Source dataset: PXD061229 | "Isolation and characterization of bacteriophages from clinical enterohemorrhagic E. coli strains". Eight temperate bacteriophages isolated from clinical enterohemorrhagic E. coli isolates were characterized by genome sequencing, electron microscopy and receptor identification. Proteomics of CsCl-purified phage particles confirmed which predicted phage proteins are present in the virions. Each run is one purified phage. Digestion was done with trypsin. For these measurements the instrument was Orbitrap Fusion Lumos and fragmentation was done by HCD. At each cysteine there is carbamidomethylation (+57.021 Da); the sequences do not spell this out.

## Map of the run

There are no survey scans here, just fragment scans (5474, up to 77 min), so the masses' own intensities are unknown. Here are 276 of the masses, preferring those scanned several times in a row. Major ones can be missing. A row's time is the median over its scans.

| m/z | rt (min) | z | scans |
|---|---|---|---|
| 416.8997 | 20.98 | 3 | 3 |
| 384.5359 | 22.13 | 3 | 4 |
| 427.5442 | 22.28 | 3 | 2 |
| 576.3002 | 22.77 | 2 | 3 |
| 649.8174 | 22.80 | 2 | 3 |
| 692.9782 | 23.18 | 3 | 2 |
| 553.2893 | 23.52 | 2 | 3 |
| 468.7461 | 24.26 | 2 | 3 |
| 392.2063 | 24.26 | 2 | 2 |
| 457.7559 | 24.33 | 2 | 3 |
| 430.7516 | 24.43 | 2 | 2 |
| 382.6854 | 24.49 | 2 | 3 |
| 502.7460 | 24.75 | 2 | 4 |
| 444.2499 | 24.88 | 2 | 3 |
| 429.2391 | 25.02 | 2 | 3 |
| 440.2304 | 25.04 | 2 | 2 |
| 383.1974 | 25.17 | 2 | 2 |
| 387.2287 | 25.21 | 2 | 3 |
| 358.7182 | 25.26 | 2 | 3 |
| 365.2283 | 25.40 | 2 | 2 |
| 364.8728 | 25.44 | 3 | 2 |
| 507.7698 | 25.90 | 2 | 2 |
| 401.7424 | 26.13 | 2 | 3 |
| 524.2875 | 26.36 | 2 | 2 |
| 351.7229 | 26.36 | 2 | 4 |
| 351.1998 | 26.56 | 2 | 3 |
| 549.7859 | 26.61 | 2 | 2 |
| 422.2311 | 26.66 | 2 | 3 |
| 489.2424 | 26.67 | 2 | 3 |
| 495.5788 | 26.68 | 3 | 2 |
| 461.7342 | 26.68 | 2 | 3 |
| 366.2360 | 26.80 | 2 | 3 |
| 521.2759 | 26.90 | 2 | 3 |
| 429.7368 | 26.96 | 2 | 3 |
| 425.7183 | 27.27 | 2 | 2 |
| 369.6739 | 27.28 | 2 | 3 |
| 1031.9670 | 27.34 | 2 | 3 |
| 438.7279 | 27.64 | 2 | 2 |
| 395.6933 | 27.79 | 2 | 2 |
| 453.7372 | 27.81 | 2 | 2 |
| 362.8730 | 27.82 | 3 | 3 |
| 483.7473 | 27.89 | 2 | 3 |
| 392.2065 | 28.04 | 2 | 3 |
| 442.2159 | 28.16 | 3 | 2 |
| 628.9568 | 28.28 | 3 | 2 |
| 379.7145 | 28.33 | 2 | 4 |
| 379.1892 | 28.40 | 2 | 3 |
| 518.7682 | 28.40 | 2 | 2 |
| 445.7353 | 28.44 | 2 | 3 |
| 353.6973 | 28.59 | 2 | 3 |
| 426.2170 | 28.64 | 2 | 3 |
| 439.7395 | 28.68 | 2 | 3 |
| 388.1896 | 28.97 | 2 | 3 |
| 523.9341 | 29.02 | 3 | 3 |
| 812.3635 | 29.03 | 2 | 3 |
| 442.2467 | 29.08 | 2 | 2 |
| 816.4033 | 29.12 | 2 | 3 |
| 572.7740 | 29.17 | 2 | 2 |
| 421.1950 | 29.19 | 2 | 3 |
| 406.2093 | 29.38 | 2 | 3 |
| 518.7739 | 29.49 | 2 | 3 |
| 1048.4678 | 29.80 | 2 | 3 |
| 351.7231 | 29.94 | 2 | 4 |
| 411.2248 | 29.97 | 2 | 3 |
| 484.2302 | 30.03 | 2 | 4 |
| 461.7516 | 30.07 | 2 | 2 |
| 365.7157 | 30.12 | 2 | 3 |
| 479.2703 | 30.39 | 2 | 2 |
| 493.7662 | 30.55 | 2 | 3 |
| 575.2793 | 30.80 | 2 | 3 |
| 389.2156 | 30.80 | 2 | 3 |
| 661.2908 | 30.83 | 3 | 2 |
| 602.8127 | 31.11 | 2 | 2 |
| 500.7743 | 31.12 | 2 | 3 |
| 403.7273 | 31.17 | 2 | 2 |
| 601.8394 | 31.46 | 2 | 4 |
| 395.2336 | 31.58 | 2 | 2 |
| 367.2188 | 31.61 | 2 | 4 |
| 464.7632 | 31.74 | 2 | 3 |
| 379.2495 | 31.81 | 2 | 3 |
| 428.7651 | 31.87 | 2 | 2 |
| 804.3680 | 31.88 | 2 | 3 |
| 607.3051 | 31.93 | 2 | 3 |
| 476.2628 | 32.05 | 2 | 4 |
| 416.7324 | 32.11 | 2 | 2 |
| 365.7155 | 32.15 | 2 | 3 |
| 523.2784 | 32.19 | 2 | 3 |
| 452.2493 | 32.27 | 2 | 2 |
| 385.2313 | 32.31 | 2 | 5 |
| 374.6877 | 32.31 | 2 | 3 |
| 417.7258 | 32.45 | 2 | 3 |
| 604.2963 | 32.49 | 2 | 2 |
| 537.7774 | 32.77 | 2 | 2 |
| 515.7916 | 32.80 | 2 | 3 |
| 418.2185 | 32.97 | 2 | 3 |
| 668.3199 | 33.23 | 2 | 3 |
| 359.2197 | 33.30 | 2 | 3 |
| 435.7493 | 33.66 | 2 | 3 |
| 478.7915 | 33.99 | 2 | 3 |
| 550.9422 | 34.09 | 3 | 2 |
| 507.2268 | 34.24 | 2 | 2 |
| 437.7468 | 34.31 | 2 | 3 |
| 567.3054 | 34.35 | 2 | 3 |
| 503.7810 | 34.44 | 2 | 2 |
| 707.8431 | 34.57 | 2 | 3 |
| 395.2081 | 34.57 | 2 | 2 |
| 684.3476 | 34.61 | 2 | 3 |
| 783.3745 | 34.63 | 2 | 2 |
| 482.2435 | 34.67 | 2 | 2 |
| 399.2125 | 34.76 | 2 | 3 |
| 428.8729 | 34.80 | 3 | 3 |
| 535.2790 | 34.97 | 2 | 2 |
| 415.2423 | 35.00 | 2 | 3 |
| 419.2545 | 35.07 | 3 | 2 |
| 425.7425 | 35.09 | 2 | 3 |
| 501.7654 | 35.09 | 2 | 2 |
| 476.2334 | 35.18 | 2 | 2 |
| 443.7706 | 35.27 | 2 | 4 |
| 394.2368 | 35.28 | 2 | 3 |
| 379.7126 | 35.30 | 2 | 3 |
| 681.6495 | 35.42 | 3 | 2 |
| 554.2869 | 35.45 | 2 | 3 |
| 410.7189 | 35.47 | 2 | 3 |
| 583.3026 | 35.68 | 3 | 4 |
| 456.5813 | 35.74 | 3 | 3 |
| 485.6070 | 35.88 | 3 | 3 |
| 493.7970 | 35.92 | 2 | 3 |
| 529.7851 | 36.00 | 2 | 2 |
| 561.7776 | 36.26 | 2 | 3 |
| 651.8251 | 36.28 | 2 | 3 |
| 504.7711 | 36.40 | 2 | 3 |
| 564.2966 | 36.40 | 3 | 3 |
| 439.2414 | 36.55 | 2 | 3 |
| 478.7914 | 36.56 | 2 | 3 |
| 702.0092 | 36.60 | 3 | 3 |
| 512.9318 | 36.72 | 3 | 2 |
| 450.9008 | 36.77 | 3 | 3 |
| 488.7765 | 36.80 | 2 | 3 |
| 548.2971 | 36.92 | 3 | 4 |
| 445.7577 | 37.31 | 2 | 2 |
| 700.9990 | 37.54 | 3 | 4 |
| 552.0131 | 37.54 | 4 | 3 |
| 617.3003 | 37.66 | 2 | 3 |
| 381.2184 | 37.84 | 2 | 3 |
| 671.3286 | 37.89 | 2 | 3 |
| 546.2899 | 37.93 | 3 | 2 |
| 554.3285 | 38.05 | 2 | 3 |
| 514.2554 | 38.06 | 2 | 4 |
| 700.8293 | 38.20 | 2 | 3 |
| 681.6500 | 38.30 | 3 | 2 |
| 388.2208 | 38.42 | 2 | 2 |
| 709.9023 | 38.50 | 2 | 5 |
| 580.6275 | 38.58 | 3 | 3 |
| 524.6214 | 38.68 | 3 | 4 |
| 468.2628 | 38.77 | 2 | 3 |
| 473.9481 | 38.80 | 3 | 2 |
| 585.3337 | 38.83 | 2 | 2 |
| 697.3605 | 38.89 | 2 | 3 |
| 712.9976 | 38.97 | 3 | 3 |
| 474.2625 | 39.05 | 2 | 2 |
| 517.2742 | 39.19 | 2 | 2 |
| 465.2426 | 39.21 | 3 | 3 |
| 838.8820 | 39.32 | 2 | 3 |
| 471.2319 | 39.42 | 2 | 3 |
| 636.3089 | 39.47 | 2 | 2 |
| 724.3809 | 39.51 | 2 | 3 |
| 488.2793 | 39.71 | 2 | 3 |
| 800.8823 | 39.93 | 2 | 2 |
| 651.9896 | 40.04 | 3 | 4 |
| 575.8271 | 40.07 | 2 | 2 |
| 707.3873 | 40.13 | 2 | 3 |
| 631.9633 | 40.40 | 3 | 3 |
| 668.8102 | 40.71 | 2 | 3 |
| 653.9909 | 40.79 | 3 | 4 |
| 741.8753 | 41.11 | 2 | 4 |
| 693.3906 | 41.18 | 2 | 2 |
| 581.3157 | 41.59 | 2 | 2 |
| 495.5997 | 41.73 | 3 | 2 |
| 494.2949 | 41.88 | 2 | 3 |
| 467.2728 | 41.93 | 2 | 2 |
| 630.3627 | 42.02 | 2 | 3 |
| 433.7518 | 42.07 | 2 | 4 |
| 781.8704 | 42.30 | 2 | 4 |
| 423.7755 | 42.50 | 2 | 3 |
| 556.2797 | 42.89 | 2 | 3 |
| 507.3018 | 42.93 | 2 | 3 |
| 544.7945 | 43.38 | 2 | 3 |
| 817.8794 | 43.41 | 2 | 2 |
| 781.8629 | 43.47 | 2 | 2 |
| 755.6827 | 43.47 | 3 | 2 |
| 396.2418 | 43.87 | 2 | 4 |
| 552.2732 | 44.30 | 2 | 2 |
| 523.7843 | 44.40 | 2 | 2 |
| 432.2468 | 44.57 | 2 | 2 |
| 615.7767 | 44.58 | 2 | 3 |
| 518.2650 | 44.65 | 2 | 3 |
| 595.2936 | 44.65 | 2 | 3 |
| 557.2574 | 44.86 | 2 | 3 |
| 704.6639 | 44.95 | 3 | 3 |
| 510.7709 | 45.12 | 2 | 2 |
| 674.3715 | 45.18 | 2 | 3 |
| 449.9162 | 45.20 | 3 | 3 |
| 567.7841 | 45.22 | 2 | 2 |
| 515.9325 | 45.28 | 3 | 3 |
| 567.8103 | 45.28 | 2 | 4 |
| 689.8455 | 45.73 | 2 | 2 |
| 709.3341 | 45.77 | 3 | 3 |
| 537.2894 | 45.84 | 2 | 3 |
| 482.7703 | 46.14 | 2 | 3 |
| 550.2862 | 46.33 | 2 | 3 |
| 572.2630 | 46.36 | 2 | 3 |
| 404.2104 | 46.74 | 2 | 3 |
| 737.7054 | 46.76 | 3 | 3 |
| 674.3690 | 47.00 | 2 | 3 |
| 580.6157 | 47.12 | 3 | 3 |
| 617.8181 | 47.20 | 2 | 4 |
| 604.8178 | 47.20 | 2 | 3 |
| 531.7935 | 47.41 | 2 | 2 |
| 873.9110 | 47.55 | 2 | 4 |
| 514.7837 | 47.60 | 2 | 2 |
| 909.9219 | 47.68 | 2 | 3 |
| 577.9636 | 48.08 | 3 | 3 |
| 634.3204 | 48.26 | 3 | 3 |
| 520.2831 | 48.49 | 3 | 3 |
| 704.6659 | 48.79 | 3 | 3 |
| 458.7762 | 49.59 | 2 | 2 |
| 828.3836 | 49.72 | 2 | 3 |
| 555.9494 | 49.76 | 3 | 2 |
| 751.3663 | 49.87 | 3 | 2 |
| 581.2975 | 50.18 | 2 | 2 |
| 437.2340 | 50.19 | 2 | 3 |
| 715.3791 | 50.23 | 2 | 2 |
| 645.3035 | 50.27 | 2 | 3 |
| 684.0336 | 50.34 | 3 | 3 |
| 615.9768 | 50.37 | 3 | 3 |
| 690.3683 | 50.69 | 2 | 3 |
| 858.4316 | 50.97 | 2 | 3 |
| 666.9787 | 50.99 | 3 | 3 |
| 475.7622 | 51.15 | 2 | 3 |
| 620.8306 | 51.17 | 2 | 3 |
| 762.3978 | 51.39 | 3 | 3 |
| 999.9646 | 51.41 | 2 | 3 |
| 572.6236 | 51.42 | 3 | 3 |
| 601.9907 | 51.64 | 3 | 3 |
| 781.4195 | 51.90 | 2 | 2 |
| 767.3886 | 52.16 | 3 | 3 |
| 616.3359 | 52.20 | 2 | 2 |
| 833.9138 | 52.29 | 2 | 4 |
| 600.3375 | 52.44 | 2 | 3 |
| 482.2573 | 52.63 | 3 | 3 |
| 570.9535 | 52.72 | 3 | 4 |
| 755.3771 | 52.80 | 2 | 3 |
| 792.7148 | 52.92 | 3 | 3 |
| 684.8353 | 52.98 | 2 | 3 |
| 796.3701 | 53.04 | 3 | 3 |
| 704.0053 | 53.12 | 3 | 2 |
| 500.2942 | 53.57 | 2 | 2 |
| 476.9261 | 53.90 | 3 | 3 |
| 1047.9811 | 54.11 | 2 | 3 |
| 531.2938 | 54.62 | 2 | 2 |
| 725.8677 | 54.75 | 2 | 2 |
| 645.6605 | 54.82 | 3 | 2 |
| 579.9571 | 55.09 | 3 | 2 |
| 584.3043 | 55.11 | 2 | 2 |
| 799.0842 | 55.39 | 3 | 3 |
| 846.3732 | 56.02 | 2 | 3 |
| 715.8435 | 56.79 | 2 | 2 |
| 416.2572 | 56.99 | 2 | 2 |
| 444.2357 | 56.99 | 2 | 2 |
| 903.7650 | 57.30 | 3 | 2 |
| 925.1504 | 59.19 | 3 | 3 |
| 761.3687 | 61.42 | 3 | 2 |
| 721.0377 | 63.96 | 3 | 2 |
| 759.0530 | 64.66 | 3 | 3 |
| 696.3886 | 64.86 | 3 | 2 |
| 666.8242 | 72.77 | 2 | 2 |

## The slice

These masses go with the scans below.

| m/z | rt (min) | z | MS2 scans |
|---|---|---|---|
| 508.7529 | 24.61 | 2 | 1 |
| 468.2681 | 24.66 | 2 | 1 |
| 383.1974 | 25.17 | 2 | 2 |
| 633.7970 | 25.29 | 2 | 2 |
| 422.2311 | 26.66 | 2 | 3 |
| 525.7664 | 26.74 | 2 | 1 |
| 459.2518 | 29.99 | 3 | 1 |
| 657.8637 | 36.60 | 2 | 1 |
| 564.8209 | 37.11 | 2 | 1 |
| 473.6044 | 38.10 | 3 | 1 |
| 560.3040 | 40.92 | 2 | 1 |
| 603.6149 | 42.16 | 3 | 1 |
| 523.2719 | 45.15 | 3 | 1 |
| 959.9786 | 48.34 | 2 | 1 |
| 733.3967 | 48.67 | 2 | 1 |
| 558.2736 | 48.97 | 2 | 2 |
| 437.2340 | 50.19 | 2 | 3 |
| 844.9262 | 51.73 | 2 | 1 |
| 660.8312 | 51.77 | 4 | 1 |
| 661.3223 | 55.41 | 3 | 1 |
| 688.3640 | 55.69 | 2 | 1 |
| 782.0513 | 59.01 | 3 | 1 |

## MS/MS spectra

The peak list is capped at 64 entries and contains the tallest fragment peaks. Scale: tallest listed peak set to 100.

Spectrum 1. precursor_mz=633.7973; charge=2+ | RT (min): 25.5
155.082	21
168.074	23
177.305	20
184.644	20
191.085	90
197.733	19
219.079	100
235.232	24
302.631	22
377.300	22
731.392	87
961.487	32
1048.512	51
Leading candidate: M(+15.99)ASTEGGVEIEK
Reliability: 0.85
Close rivals: anything else, 0.15
Identified fragments: 155.082: b2-CH4SO, 191.085: a2, 219.079: b2, 731.392: y7, 961.487: y9, 1048.512: y10

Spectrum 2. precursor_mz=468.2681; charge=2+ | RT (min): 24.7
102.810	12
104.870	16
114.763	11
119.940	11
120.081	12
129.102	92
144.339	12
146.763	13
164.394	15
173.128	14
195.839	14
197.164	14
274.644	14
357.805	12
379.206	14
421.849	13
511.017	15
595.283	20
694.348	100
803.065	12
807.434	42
Leading candidate: KIVSEFGR
Reliability: 0.99
Identified fragments: 120.081: Imm-F, 379.206: y3, 595.283: y5, 694.348: y6, 807.434: y7

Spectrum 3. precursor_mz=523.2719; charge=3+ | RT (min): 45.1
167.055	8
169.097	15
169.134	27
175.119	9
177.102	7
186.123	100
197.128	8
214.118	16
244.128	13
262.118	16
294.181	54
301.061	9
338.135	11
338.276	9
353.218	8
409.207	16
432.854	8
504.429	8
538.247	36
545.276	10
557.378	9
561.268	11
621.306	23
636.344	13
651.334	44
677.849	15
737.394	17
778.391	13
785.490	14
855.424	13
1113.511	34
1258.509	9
Leading candidate: NVLKEEGFIEDFK
Reliability: 0.99
Identified fragments: 186.123: a2, 214.118: b2, 294.181: y2, 409.207: y3, 538.247: y4, 621.306: y10++, 651.334: y5, 677.849: y11++, 855.424: y7, 1113.511: y9

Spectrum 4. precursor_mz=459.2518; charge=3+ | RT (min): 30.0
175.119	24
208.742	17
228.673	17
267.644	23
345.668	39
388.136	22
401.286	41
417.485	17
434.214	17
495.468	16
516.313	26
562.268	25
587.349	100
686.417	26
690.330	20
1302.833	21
Leading candidate: PAHQQQVADILR
Reliability: 0.99
Identified fragments: 175.119: y1, 345.668: b6++, 401.286: y3, 434.214: b4, 516.313: y4, 562.268: b5, 587.349: y5, 686.417: y6, 690.330: b6

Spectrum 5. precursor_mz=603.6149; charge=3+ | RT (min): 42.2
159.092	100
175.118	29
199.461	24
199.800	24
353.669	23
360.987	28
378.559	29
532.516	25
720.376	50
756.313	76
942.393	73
Leading candidate: LHQINNFWSDSEYR
Reliability: 0.90
Identified fragments: 159.092: Imm-W, 175.118: y1, 720.376: b6, 756.313: y6, 942.393: y7

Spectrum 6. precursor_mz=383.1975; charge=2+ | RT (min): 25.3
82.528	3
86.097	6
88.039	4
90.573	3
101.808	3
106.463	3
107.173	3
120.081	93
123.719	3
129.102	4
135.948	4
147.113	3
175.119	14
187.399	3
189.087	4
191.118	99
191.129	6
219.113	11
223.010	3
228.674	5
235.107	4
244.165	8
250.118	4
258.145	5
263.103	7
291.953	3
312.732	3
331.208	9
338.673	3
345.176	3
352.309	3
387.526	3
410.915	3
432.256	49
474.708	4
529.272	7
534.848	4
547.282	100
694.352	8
Leading candidate: AFDTGVR
Reliability: 0.99
Identified fragments: 88.039: Imm-D, 120.081: Imm-F, 175.119: y1, 191.118: a2, 219.113: b2, 235.107: int FD-CO, 258.145: int TGV, 263.103: int FD, 331.208: y3, 338.673: y6-H2O++, 432.256: y4, 529.272: y5-H2O, 547.282: y5, 694.352: y6

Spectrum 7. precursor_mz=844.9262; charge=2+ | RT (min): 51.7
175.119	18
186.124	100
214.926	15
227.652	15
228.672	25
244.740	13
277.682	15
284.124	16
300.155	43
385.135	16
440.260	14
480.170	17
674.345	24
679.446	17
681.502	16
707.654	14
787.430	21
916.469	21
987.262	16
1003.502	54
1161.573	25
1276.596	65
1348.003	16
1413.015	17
Leading candidate: ADIIDSASEIEELQR
Reliability: 0.45
Close rivals: ADLIDSASEIEELQR, 0.45
Identified fragments (top candidate): 175.119: y1, 300.155: b3, 674.345: y5, 787.430: y6, 916.469: y7, 1003.502: y8, 1161.573: y10, 1276.596: y11

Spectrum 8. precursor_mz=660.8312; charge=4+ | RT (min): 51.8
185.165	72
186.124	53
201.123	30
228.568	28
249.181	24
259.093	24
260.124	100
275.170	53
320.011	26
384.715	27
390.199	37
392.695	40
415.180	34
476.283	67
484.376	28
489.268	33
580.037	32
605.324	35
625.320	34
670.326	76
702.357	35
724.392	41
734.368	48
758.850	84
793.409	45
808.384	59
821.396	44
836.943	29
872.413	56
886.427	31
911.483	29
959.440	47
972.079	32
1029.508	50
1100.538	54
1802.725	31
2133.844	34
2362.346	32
Leading candidate: LVDGLEEIGVVCQQAGGHAAFVDAGK
Reliability: 0.90
Identified fragments: 185.165: a2, 186.124: y2-H2O, 275.170: y3, 390.199: y4, 415.180: int DGLE, 489.268: y5, 670.326: y14-NH3++, 758.850: y15++, 808.384: y16++, 886.427: y18++, 1029.508: y11, 1100.538: y12

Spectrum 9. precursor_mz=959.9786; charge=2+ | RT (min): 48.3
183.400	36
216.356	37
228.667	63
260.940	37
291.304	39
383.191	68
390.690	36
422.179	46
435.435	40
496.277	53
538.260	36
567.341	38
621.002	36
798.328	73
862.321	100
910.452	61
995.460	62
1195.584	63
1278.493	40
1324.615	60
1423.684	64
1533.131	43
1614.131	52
Leading candidate: VPGEIVESLSSSEESITR
Reliability: 0.90
Identified fragments: 383.191: b4, 496.277: b5, 910.452: y17++, 995.460: y9, 1195.584: y11, 1324.615: y12, 1423.684: y13

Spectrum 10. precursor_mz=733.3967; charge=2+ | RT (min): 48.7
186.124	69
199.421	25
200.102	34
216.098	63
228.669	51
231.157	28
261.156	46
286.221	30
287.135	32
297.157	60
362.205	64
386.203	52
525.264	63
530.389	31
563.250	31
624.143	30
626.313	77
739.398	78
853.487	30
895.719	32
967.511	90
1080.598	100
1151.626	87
Leading candidate: VSQALEVLTYTNK
Reliability: 0.55
Close rivals: VSQALDILTYTNK, 0.45
Identified fragments (top candidate): 200.102: int QA, 216.098: int SQ, 261.156: y2, 287.135: int SQA, 297.157: b3-H2O, 362.205: y3, 386.203: b4, 525.264: y4, 626.313: y5, 739.398: y6, 967.511: y8, 1080.598: y9, 1151.626: y10

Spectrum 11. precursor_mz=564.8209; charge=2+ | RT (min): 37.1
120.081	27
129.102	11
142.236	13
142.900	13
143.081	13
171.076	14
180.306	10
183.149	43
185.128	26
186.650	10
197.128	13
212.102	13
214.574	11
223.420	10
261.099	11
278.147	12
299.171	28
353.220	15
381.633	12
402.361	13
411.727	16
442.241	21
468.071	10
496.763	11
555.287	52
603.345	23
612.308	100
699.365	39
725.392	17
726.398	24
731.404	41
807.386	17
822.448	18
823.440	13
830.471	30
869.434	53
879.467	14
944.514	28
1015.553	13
Leading candidate: LANVQDLTVR
Reliability: 0.99
Identified fragments: 185.128: b2, 299.171: b3, 603.345: y5, 731.404: y6, 830.471: y7, 944.514: y8, 1015.553: y9

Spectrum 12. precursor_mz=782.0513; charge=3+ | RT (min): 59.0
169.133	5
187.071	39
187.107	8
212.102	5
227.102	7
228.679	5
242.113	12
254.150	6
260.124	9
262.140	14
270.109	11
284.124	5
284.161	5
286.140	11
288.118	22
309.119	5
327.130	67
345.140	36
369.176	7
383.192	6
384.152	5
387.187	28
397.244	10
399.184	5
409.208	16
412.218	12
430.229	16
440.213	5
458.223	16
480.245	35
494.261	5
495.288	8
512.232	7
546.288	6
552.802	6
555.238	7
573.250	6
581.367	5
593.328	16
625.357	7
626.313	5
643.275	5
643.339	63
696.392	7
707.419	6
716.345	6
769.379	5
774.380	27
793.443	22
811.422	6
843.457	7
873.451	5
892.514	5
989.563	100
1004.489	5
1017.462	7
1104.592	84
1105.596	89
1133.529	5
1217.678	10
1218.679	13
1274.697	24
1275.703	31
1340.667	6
Leading candidate: DVTGTIELPEGVEMVMPGDNIK
Reliability: 0.90
Identified fragments: 187.107: a2, 546.288: y5, 626.313: y6-NH3, 643.339: y6, 716.345: b7, 774.380: y7, 811.422: b8-H2O, 873.451: y8, 1004.489: y9, 1133.529: y10, 1340.667: b13

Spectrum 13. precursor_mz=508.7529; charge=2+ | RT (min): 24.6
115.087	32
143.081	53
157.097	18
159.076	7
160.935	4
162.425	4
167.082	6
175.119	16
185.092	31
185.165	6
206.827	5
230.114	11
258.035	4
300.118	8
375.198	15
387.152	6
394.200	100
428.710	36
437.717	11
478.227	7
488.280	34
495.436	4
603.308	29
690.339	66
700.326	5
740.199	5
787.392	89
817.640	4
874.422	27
Leading candidate: AASPSDLAER
Reliability: 0.99
Identified fragments: 115.087: a2, 143.081: b2, 157.097: int SP-CO, 159.076: int AS, 167.082: int SP-H2O, 175.119: y1, 185.092: int SP, 230.114: b3, 300.118: int PSD, 375.198: y3, 387.152: int SPSD, 394.200: y7++, 428.710: y8-H2O++, 437.717: y8++, 488.280: y4, 603.308: y5, 690.339: y6, 787.392: y7, 874.422: y8

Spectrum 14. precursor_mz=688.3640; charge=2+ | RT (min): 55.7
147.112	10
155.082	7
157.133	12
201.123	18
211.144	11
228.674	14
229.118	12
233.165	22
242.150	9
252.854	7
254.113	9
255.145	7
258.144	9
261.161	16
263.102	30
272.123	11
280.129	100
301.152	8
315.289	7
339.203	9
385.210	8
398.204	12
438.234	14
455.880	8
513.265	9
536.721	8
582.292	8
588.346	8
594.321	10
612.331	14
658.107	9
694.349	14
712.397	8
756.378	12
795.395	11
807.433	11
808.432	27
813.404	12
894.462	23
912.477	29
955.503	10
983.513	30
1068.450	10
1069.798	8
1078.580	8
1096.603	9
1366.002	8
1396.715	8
Leading candidate: EAAIQVSNVAIFN
Reliability: 0.50
Close rivals: EAAIQVSNVALFN, 0.50
Identified fragments (top candidate): 233.165: int IF-CO, 242.150: int IQ, 254.113: b3-H2O, 261.161: int IF, 263.102: y2-NH3, 272.123: b3, 280.129: y2, 301.152: int VSN, 385.210: b4, 513.265: b5, 594.321: b6-H2O, 612.331: b6, 795.395: b8-H2O, 813.404: b8, 894.462: b9-H2O, 912.477: b9, 983.513: b10, 1078.580: b11-H2O, 1096.603: b11

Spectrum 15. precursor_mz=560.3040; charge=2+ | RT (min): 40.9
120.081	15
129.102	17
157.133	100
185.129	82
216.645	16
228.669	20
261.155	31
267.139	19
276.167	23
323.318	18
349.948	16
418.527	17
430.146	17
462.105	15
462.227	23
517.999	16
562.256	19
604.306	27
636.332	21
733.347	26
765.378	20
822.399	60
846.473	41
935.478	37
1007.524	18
Leading candidate: IALGEEFVNK
Reliability: 0.99
Identified fragments: 120.081: Imm-F, 129.102: y1-H2O, 157.133: a2, 185.129: b2, 261.155: y2, 636.332: y5, 765.378: y6, 822.399: y7, 935.478: y8

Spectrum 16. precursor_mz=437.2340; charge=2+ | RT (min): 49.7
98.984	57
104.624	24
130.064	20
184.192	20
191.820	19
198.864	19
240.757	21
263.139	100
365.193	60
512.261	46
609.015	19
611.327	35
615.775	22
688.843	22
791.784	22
Leading candidate: NIHFVPF
Reliability: 0.90
Identified fragments: 263.139: y2, 365.193: b3, 512.261: b4, 611.327: b5

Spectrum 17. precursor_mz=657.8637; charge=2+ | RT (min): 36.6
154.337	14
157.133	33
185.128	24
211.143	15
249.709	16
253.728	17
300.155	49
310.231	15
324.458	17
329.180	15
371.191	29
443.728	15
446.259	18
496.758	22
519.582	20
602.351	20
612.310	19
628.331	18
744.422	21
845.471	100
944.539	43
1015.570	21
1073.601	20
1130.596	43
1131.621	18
Leading candidate: IADAVTAAGVEVAK
Reliability: 0.99
Identified fragments: 157.133: a2, 185.128: b2, 300.155: b3, 371.191: b4, 446.259: y4, 602.351: y6, 744.422: y8, 845.471: y9, 944.539: y10, 1015.570: y11, 1130.596: y12

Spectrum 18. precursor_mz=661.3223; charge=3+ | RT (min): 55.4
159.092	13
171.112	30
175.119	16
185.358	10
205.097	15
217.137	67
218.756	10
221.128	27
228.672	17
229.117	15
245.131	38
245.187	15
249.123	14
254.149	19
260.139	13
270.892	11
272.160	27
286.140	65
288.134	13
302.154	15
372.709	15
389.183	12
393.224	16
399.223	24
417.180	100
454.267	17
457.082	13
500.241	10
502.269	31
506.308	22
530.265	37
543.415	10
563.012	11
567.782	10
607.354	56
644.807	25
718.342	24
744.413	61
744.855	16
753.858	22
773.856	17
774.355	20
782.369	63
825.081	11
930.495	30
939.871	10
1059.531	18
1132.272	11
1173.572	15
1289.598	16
Leading candidate: LGTFGAFDNEWHTLAFR
Reliability: 0.99
Identified fragments: 159.092: Imm-W, 171.112: b2, 175.119: y1, 205.097: int FG, 221.128: int TF-CO, 249.123: int TF, 254.149: b3-H2O, 272.160: b3, 372.709: y6++, 393.224: y3, 506.308: y4, 530.265: y8++, 607.354: y5, 644.807: y10++, 718.342: y11++, 744.413: y6, 744.855: y12-H2O++, 753.858: y12++, 773.856: y13-NH3++, 774.355: y13-NH3++ isotope, 782.369: y13++, 930.495: y7, 1059.531: y8, 1173.572: y9

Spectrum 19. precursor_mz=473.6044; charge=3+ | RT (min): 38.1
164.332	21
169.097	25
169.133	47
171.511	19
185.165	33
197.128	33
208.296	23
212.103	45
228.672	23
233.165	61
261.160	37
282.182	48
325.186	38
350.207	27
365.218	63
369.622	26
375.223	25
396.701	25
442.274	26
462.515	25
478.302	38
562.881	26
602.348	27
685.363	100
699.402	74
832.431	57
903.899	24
Leading candidate: PVPALNQPGGIVEK
Reliability: 0.90
Identified fragments: 169.133: a2, 197.128: b2, 212.103: int PGG, 282.182: int PAL, 325.186: int PGGI, 350.207: y7++, 365.218: b4, 375.223: y3, 478.302: b5, 602.348: y6, 699.402: y7

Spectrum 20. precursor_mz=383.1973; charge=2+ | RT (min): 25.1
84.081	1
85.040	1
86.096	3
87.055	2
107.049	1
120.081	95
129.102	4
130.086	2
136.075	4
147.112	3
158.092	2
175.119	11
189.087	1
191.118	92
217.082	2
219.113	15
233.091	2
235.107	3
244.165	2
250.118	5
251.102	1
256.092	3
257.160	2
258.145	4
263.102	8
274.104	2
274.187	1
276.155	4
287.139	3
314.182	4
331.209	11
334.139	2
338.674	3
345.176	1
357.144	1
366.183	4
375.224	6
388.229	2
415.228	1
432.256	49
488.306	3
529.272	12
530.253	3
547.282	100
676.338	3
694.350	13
Same precursor as scan 6 and at about the same time. The peaks in common include that scan's b2, y1, y3, y4, y5 and y6.
Leading candidate: AFDTGVR
Reliability: 0.99
Identified fragments: 120.081: Imm-F, 158.092: y1-NH3, 175.119: y1, 189.087: int DT-CO, 191.118: a2, 217.082: int DT, 219.113: b2, 235.107: int FD-CO, 256.092: int DTG-H2O, 257.160: y2-NH3, 258.145: int TGV, 263.102: int FD, 274.104: int DTG, 274.187: y2, 314.182: y3-NH3, 331.209: y3, 334.139: b3, 338.674: y6-H2O++, 415.228: y4-NH3, 432.256: y4, 529.272: y5-H2O, 530.253: y5-NH3, 547.282: y5, 676.338: y6-H2O, 694.350: y6

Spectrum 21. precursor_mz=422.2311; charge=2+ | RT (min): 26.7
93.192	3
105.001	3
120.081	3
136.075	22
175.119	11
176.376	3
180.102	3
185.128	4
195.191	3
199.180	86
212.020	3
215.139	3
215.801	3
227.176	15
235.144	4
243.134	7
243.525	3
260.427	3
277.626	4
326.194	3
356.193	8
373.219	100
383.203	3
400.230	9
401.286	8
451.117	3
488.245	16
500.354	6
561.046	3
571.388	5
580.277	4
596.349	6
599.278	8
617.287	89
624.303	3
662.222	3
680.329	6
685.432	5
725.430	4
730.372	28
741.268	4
Leading candidate: LLEDPTR
Reliability: 0.99
Identified fragments: 175.119: y1, 199.180: a2, 215.139: int LE-CO, 227.176: b2, 243.134: int LE, 356.193: y3-NH3, 373.219: y3, 488.245: y4, 599.278: y5-H2O, 617.287: y5, 730.372: y6

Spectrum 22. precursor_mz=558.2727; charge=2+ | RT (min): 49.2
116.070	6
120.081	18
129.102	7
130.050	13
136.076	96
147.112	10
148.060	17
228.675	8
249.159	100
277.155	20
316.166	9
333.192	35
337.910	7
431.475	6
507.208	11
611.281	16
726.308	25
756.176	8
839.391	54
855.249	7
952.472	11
Leading candidate: YIIDYDWK
Reliability: 0.99
Identified fragments: 129.102: y1-H2O, 136.076: Imm-Y, 147.112: y1, 249.159: a2, 277.155: b2, 316.166: y2-NH3, 333.192: y2, 507.208: int IDYD, 611.281: y4, 726.308: y5, 839.391: y6, 952.472: y7

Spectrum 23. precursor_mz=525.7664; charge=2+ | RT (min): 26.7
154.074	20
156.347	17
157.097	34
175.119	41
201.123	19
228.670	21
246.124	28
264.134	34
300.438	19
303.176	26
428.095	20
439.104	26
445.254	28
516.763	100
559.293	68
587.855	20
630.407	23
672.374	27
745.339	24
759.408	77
Leading candidate: QYSLNAAQR
Reliability: 0.90
Identified fragments: 175.119: y1, 201.123: int SL, 264.134: a2, 303.176: y2, 445.254: y4, 516.763: precursor-H2O++, 559.293: y5, 672.374: y6, 759.408: y7

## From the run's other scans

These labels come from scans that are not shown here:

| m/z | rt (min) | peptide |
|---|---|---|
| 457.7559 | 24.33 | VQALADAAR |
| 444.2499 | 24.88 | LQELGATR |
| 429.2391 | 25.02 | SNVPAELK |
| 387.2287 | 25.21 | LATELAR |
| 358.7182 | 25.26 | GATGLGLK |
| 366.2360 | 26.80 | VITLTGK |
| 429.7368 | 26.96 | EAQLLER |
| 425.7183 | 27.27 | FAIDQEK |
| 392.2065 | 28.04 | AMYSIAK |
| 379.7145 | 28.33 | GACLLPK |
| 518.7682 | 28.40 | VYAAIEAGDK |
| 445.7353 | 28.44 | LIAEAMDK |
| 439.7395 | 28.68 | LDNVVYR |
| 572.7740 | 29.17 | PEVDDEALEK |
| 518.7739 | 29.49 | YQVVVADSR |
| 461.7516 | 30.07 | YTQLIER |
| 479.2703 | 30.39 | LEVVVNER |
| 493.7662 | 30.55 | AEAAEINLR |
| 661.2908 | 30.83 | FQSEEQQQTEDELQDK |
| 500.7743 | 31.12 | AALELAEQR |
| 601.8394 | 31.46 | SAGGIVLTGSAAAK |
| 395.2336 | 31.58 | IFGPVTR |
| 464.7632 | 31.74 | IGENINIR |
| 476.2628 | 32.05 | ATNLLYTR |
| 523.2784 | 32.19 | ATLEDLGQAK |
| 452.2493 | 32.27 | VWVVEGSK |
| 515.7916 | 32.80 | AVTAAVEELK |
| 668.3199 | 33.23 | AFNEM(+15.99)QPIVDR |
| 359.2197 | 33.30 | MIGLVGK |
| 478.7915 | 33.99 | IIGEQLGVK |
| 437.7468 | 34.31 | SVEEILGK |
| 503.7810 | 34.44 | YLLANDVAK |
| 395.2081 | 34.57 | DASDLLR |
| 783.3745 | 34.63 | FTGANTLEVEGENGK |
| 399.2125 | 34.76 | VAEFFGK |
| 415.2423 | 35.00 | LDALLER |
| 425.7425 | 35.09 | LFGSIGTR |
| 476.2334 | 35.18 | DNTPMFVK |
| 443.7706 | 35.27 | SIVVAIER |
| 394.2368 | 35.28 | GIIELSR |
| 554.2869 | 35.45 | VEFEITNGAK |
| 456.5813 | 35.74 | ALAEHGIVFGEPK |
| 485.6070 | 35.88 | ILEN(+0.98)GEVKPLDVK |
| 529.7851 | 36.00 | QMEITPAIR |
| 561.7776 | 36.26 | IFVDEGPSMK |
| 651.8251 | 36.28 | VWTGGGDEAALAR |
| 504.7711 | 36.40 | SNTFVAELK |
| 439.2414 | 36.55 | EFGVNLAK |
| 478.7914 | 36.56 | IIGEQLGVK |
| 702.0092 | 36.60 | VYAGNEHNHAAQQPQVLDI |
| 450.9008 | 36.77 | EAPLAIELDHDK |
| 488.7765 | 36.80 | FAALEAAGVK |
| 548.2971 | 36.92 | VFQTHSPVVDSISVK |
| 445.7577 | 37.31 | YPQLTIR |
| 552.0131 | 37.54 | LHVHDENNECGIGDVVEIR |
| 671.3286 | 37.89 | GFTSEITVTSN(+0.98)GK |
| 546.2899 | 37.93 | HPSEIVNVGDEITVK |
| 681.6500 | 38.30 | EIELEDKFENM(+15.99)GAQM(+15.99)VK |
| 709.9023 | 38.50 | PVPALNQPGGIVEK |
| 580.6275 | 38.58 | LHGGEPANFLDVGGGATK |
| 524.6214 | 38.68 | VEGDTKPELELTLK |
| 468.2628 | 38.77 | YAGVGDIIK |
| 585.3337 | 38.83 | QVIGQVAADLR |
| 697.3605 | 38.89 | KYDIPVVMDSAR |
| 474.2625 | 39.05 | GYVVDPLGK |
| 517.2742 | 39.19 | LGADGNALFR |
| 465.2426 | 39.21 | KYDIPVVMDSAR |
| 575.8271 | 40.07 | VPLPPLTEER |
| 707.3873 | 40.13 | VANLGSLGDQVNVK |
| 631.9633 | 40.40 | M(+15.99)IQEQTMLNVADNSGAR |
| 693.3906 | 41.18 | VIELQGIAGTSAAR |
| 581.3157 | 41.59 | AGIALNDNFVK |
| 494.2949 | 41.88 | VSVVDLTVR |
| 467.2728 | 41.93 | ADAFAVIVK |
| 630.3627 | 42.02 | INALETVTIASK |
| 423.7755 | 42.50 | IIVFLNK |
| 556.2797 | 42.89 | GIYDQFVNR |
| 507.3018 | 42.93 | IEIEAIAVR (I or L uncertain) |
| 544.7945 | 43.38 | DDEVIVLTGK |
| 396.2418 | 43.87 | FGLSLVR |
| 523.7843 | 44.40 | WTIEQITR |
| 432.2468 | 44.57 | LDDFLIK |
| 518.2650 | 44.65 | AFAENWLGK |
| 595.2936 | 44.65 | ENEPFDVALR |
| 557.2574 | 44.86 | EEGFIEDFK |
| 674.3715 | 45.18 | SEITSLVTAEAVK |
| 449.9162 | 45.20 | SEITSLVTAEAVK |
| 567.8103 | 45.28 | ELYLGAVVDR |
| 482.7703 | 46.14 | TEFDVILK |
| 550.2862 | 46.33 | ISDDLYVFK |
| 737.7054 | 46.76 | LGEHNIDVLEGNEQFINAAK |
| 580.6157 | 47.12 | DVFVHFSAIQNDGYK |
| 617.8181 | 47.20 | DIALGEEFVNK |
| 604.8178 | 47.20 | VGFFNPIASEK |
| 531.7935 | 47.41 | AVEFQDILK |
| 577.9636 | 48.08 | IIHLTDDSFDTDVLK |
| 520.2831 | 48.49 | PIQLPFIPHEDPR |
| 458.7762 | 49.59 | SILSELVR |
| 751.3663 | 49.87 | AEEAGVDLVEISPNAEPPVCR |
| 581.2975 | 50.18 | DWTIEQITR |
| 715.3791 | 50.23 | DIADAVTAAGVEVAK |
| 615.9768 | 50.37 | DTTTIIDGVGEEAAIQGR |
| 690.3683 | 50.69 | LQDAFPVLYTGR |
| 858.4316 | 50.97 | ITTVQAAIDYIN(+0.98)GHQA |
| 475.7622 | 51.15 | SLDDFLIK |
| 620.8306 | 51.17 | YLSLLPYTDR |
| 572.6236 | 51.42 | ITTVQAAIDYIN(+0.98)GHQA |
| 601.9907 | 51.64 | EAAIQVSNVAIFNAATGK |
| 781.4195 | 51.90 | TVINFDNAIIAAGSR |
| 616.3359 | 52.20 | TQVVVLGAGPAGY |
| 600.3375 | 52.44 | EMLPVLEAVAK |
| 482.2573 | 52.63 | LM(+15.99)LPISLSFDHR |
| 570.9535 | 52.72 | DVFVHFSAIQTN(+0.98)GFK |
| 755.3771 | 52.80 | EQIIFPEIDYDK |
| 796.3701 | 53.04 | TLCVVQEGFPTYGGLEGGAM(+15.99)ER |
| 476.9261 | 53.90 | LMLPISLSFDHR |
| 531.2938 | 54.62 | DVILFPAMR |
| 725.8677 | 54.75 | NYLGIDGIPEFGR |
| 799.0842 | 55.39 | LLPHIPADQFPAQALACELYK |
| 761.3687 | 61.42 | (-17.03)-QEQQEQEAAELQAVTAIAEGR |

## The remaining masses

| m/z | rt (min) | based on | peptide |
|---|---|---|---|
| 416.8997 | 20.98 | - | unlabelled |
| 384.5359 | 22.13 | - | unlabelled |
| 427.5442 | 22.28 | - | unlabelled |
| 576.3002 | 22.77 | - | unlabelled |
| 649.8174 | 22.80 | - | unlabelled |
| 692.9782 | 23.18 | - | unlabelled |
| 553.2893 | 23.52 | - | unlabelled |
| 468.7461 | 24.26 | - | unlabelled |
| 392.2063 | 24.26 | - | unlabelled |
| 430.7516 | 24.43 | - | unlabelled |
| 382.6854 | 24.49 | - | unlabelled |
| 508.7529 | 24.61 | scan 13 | AASPSDLAER |
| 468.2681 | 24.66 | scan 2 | KIVSEFGR |
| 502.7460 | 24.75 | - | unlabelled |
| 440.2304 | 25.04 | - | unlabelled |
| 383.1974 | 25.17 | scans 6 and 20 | AFDTGVR |
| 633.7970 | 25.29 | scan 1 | M(+15.99)ASTEGGVEIEK |
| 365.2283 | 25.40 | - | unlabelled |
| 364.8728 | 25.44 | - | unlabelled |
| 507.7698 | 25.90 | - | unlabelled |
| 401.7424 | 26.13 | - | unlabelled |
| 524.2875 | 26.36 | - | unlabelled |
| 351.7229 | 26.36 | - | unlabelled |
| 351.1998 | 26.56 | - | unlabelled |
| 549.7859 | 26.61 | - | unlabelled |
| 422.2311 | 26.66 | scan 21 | LLEDPTR |
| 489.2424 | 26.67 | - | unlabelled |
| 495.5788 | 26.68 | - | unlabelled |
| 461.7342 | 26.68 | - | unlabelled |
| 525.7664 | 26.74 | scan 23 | QYSLNAAQR |
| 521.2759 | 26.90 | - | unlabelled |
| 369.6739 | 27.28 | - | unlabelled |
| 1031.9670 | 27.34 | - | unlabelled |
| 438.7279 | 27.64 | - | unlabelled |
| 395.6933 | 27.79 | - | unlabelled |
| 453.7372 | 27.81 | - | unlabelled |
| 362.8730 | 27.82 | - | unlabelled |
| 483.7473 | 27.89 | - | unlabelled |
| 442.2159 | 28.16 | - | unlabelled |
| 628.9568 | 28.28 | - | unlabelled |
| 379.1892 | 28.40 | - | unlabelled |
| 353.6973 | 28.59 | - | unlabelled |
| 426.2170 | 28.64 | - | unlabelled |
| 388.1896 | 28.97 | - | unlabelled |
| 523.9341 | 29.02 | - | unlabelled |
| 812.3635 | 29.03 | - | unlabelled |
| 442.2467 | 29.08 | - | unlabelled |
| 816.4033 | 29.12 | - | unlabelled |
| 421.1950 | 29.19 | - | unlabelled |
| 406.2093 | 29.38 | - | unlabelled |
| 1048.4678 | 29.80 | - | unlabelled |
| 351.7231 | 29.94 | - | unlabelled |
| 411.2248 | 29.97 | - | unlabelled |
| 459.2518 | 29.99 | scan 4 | PAHQQQVADILR |
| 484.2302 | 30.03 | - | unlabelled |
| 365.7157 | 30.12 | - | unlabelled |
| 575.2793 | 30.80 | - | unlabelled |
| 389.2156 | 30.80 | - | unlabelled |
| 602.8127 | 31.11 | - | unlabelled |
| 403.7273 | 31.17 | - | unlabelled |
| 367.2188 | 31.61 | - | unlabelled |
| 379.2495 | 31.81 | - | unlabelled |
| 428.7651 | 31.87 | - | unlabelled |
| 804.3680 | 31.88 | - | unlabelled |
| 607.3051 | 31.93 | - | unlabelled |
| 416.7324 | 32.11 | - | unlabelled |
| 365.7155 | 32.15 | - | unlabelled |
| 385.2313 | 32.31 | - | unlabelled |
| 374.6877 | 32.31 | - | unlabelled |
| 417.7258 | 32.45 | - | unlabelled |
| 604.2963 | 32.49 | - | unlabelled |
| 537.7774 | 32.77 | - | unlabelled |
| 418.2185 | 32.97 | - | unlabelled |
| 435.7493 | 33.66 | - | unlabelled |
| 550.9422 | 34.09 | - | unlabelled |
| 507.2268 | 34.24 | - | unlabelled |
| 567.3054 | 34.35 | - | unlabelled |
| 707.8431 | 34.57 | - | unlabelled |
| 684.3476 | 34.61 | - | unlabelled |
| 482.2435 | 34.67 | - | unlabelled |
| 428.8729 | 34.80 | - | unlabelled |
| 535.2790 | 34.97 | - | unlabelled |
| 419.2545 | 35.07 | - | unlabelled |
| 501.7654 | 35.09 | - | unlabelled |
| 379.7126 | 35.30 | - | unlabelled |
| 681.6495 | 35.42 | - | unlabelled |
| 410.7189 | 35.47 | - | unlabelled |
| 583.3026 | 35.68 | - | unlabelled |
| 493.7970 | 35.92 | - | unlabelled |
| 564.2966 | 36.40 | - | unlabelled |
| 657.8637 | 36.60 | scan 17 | IADAVTAAGVEVAK |
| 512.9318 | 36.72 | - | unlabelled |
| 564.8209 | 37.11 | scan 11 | LANVQDLTVR |
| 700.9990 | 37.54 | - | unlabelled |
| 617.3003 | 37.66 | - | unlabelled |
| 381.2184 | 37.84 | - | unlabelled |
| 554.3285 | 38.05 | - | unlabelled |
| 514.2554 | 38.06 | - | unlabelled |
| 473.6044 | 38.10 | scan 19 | PVPALNQPGGIVEK |
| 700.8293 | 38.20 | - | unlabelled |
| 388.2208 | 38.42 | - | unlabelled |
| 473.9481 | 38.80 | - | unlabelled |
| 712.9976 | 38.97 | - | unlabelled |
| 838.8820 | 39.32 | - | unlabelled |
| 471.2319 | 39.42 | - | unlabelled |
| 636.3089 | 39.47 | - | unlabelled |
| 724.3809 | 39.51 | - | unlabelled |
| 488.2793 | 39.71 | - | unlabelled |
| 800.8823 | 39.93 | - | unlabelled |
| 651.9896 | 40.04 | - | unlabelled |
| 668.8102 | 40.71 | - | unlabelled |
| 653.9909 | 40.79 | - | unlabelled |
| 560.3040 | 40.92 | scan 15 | IALGEEFVNK |
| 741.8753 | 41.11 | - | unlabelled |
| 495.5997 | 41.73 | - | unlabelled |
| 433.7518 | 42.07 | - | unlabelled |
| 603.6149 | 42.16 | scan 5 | LHQINNFWSDSEYR |
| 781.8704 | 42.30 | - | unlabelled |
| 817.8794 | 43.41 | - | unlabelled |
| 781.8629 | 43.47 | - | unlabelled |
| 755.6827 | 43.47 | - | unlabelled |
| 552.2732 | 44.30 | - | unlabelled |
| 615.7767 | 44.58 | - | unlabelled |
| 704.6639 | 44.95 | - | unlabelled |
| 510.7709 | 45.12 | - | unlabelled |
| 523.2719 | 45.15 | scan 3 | NVLKEEGFIEDFK |
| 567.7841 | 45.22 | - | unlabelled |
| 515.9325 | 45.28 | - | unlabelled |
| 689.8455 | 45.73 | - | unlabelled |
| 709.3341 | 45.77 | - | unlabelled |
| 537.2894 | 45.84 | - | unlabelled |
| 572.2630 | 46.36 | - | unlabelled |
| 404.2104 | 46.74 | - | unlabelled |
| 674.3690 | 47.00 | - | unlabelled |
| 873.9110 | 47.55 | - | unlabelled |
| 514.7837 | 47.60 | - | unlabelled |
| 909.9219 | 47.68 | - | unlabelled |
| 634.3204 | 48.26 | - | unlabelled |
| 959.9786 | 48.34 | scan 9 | VPGEIVESLSSSEESITR |
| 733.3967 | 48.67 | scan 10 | VSQALEVLTYTNK (uncertain) |
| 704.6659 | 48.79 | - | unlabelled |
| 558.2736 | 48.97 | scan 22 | YIIDYDWK |
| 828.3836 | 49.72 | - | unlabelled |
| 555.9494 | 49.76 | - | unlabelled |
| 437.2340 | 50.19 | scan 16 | NIHFVPF |
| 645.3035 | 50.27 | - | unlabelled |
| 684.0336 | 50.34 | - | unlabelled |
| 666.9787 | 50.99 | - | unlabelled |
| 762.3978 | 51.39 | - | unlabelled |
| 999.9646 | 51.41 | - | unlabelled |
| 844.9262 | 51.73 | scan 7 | ADIIDSASEIEELQR (I or L uncertain) |
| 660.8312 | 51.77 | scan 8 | LVDGLEEIGVVCQQAGGHAAFVDAGK |
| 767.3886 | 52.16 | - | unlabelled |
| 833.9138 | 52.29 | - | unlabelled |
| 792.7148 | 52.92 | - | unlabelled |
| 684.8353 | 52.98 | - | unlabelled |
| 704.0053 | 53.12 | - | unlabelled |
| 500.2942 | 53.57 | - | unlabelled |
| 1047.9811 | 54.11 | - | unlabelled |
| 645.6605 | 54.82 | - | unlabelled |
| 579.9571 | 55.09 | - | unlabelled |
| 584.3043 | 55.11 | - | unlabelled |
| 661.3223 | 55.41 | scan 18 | LGTFGAFDNEWHTLAFR |
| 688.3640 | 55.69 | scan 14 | EAAIQVSNVAIFN (I or L uncertain) |
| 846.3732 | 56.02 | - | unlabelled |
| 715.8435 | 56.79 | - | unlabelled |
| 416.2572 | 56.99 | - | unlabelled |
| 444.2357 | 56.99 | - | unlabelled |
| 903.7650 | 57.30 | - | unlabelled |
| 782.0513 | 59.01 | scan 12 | DVTGTIELPEGVEMVMPGDNIK |
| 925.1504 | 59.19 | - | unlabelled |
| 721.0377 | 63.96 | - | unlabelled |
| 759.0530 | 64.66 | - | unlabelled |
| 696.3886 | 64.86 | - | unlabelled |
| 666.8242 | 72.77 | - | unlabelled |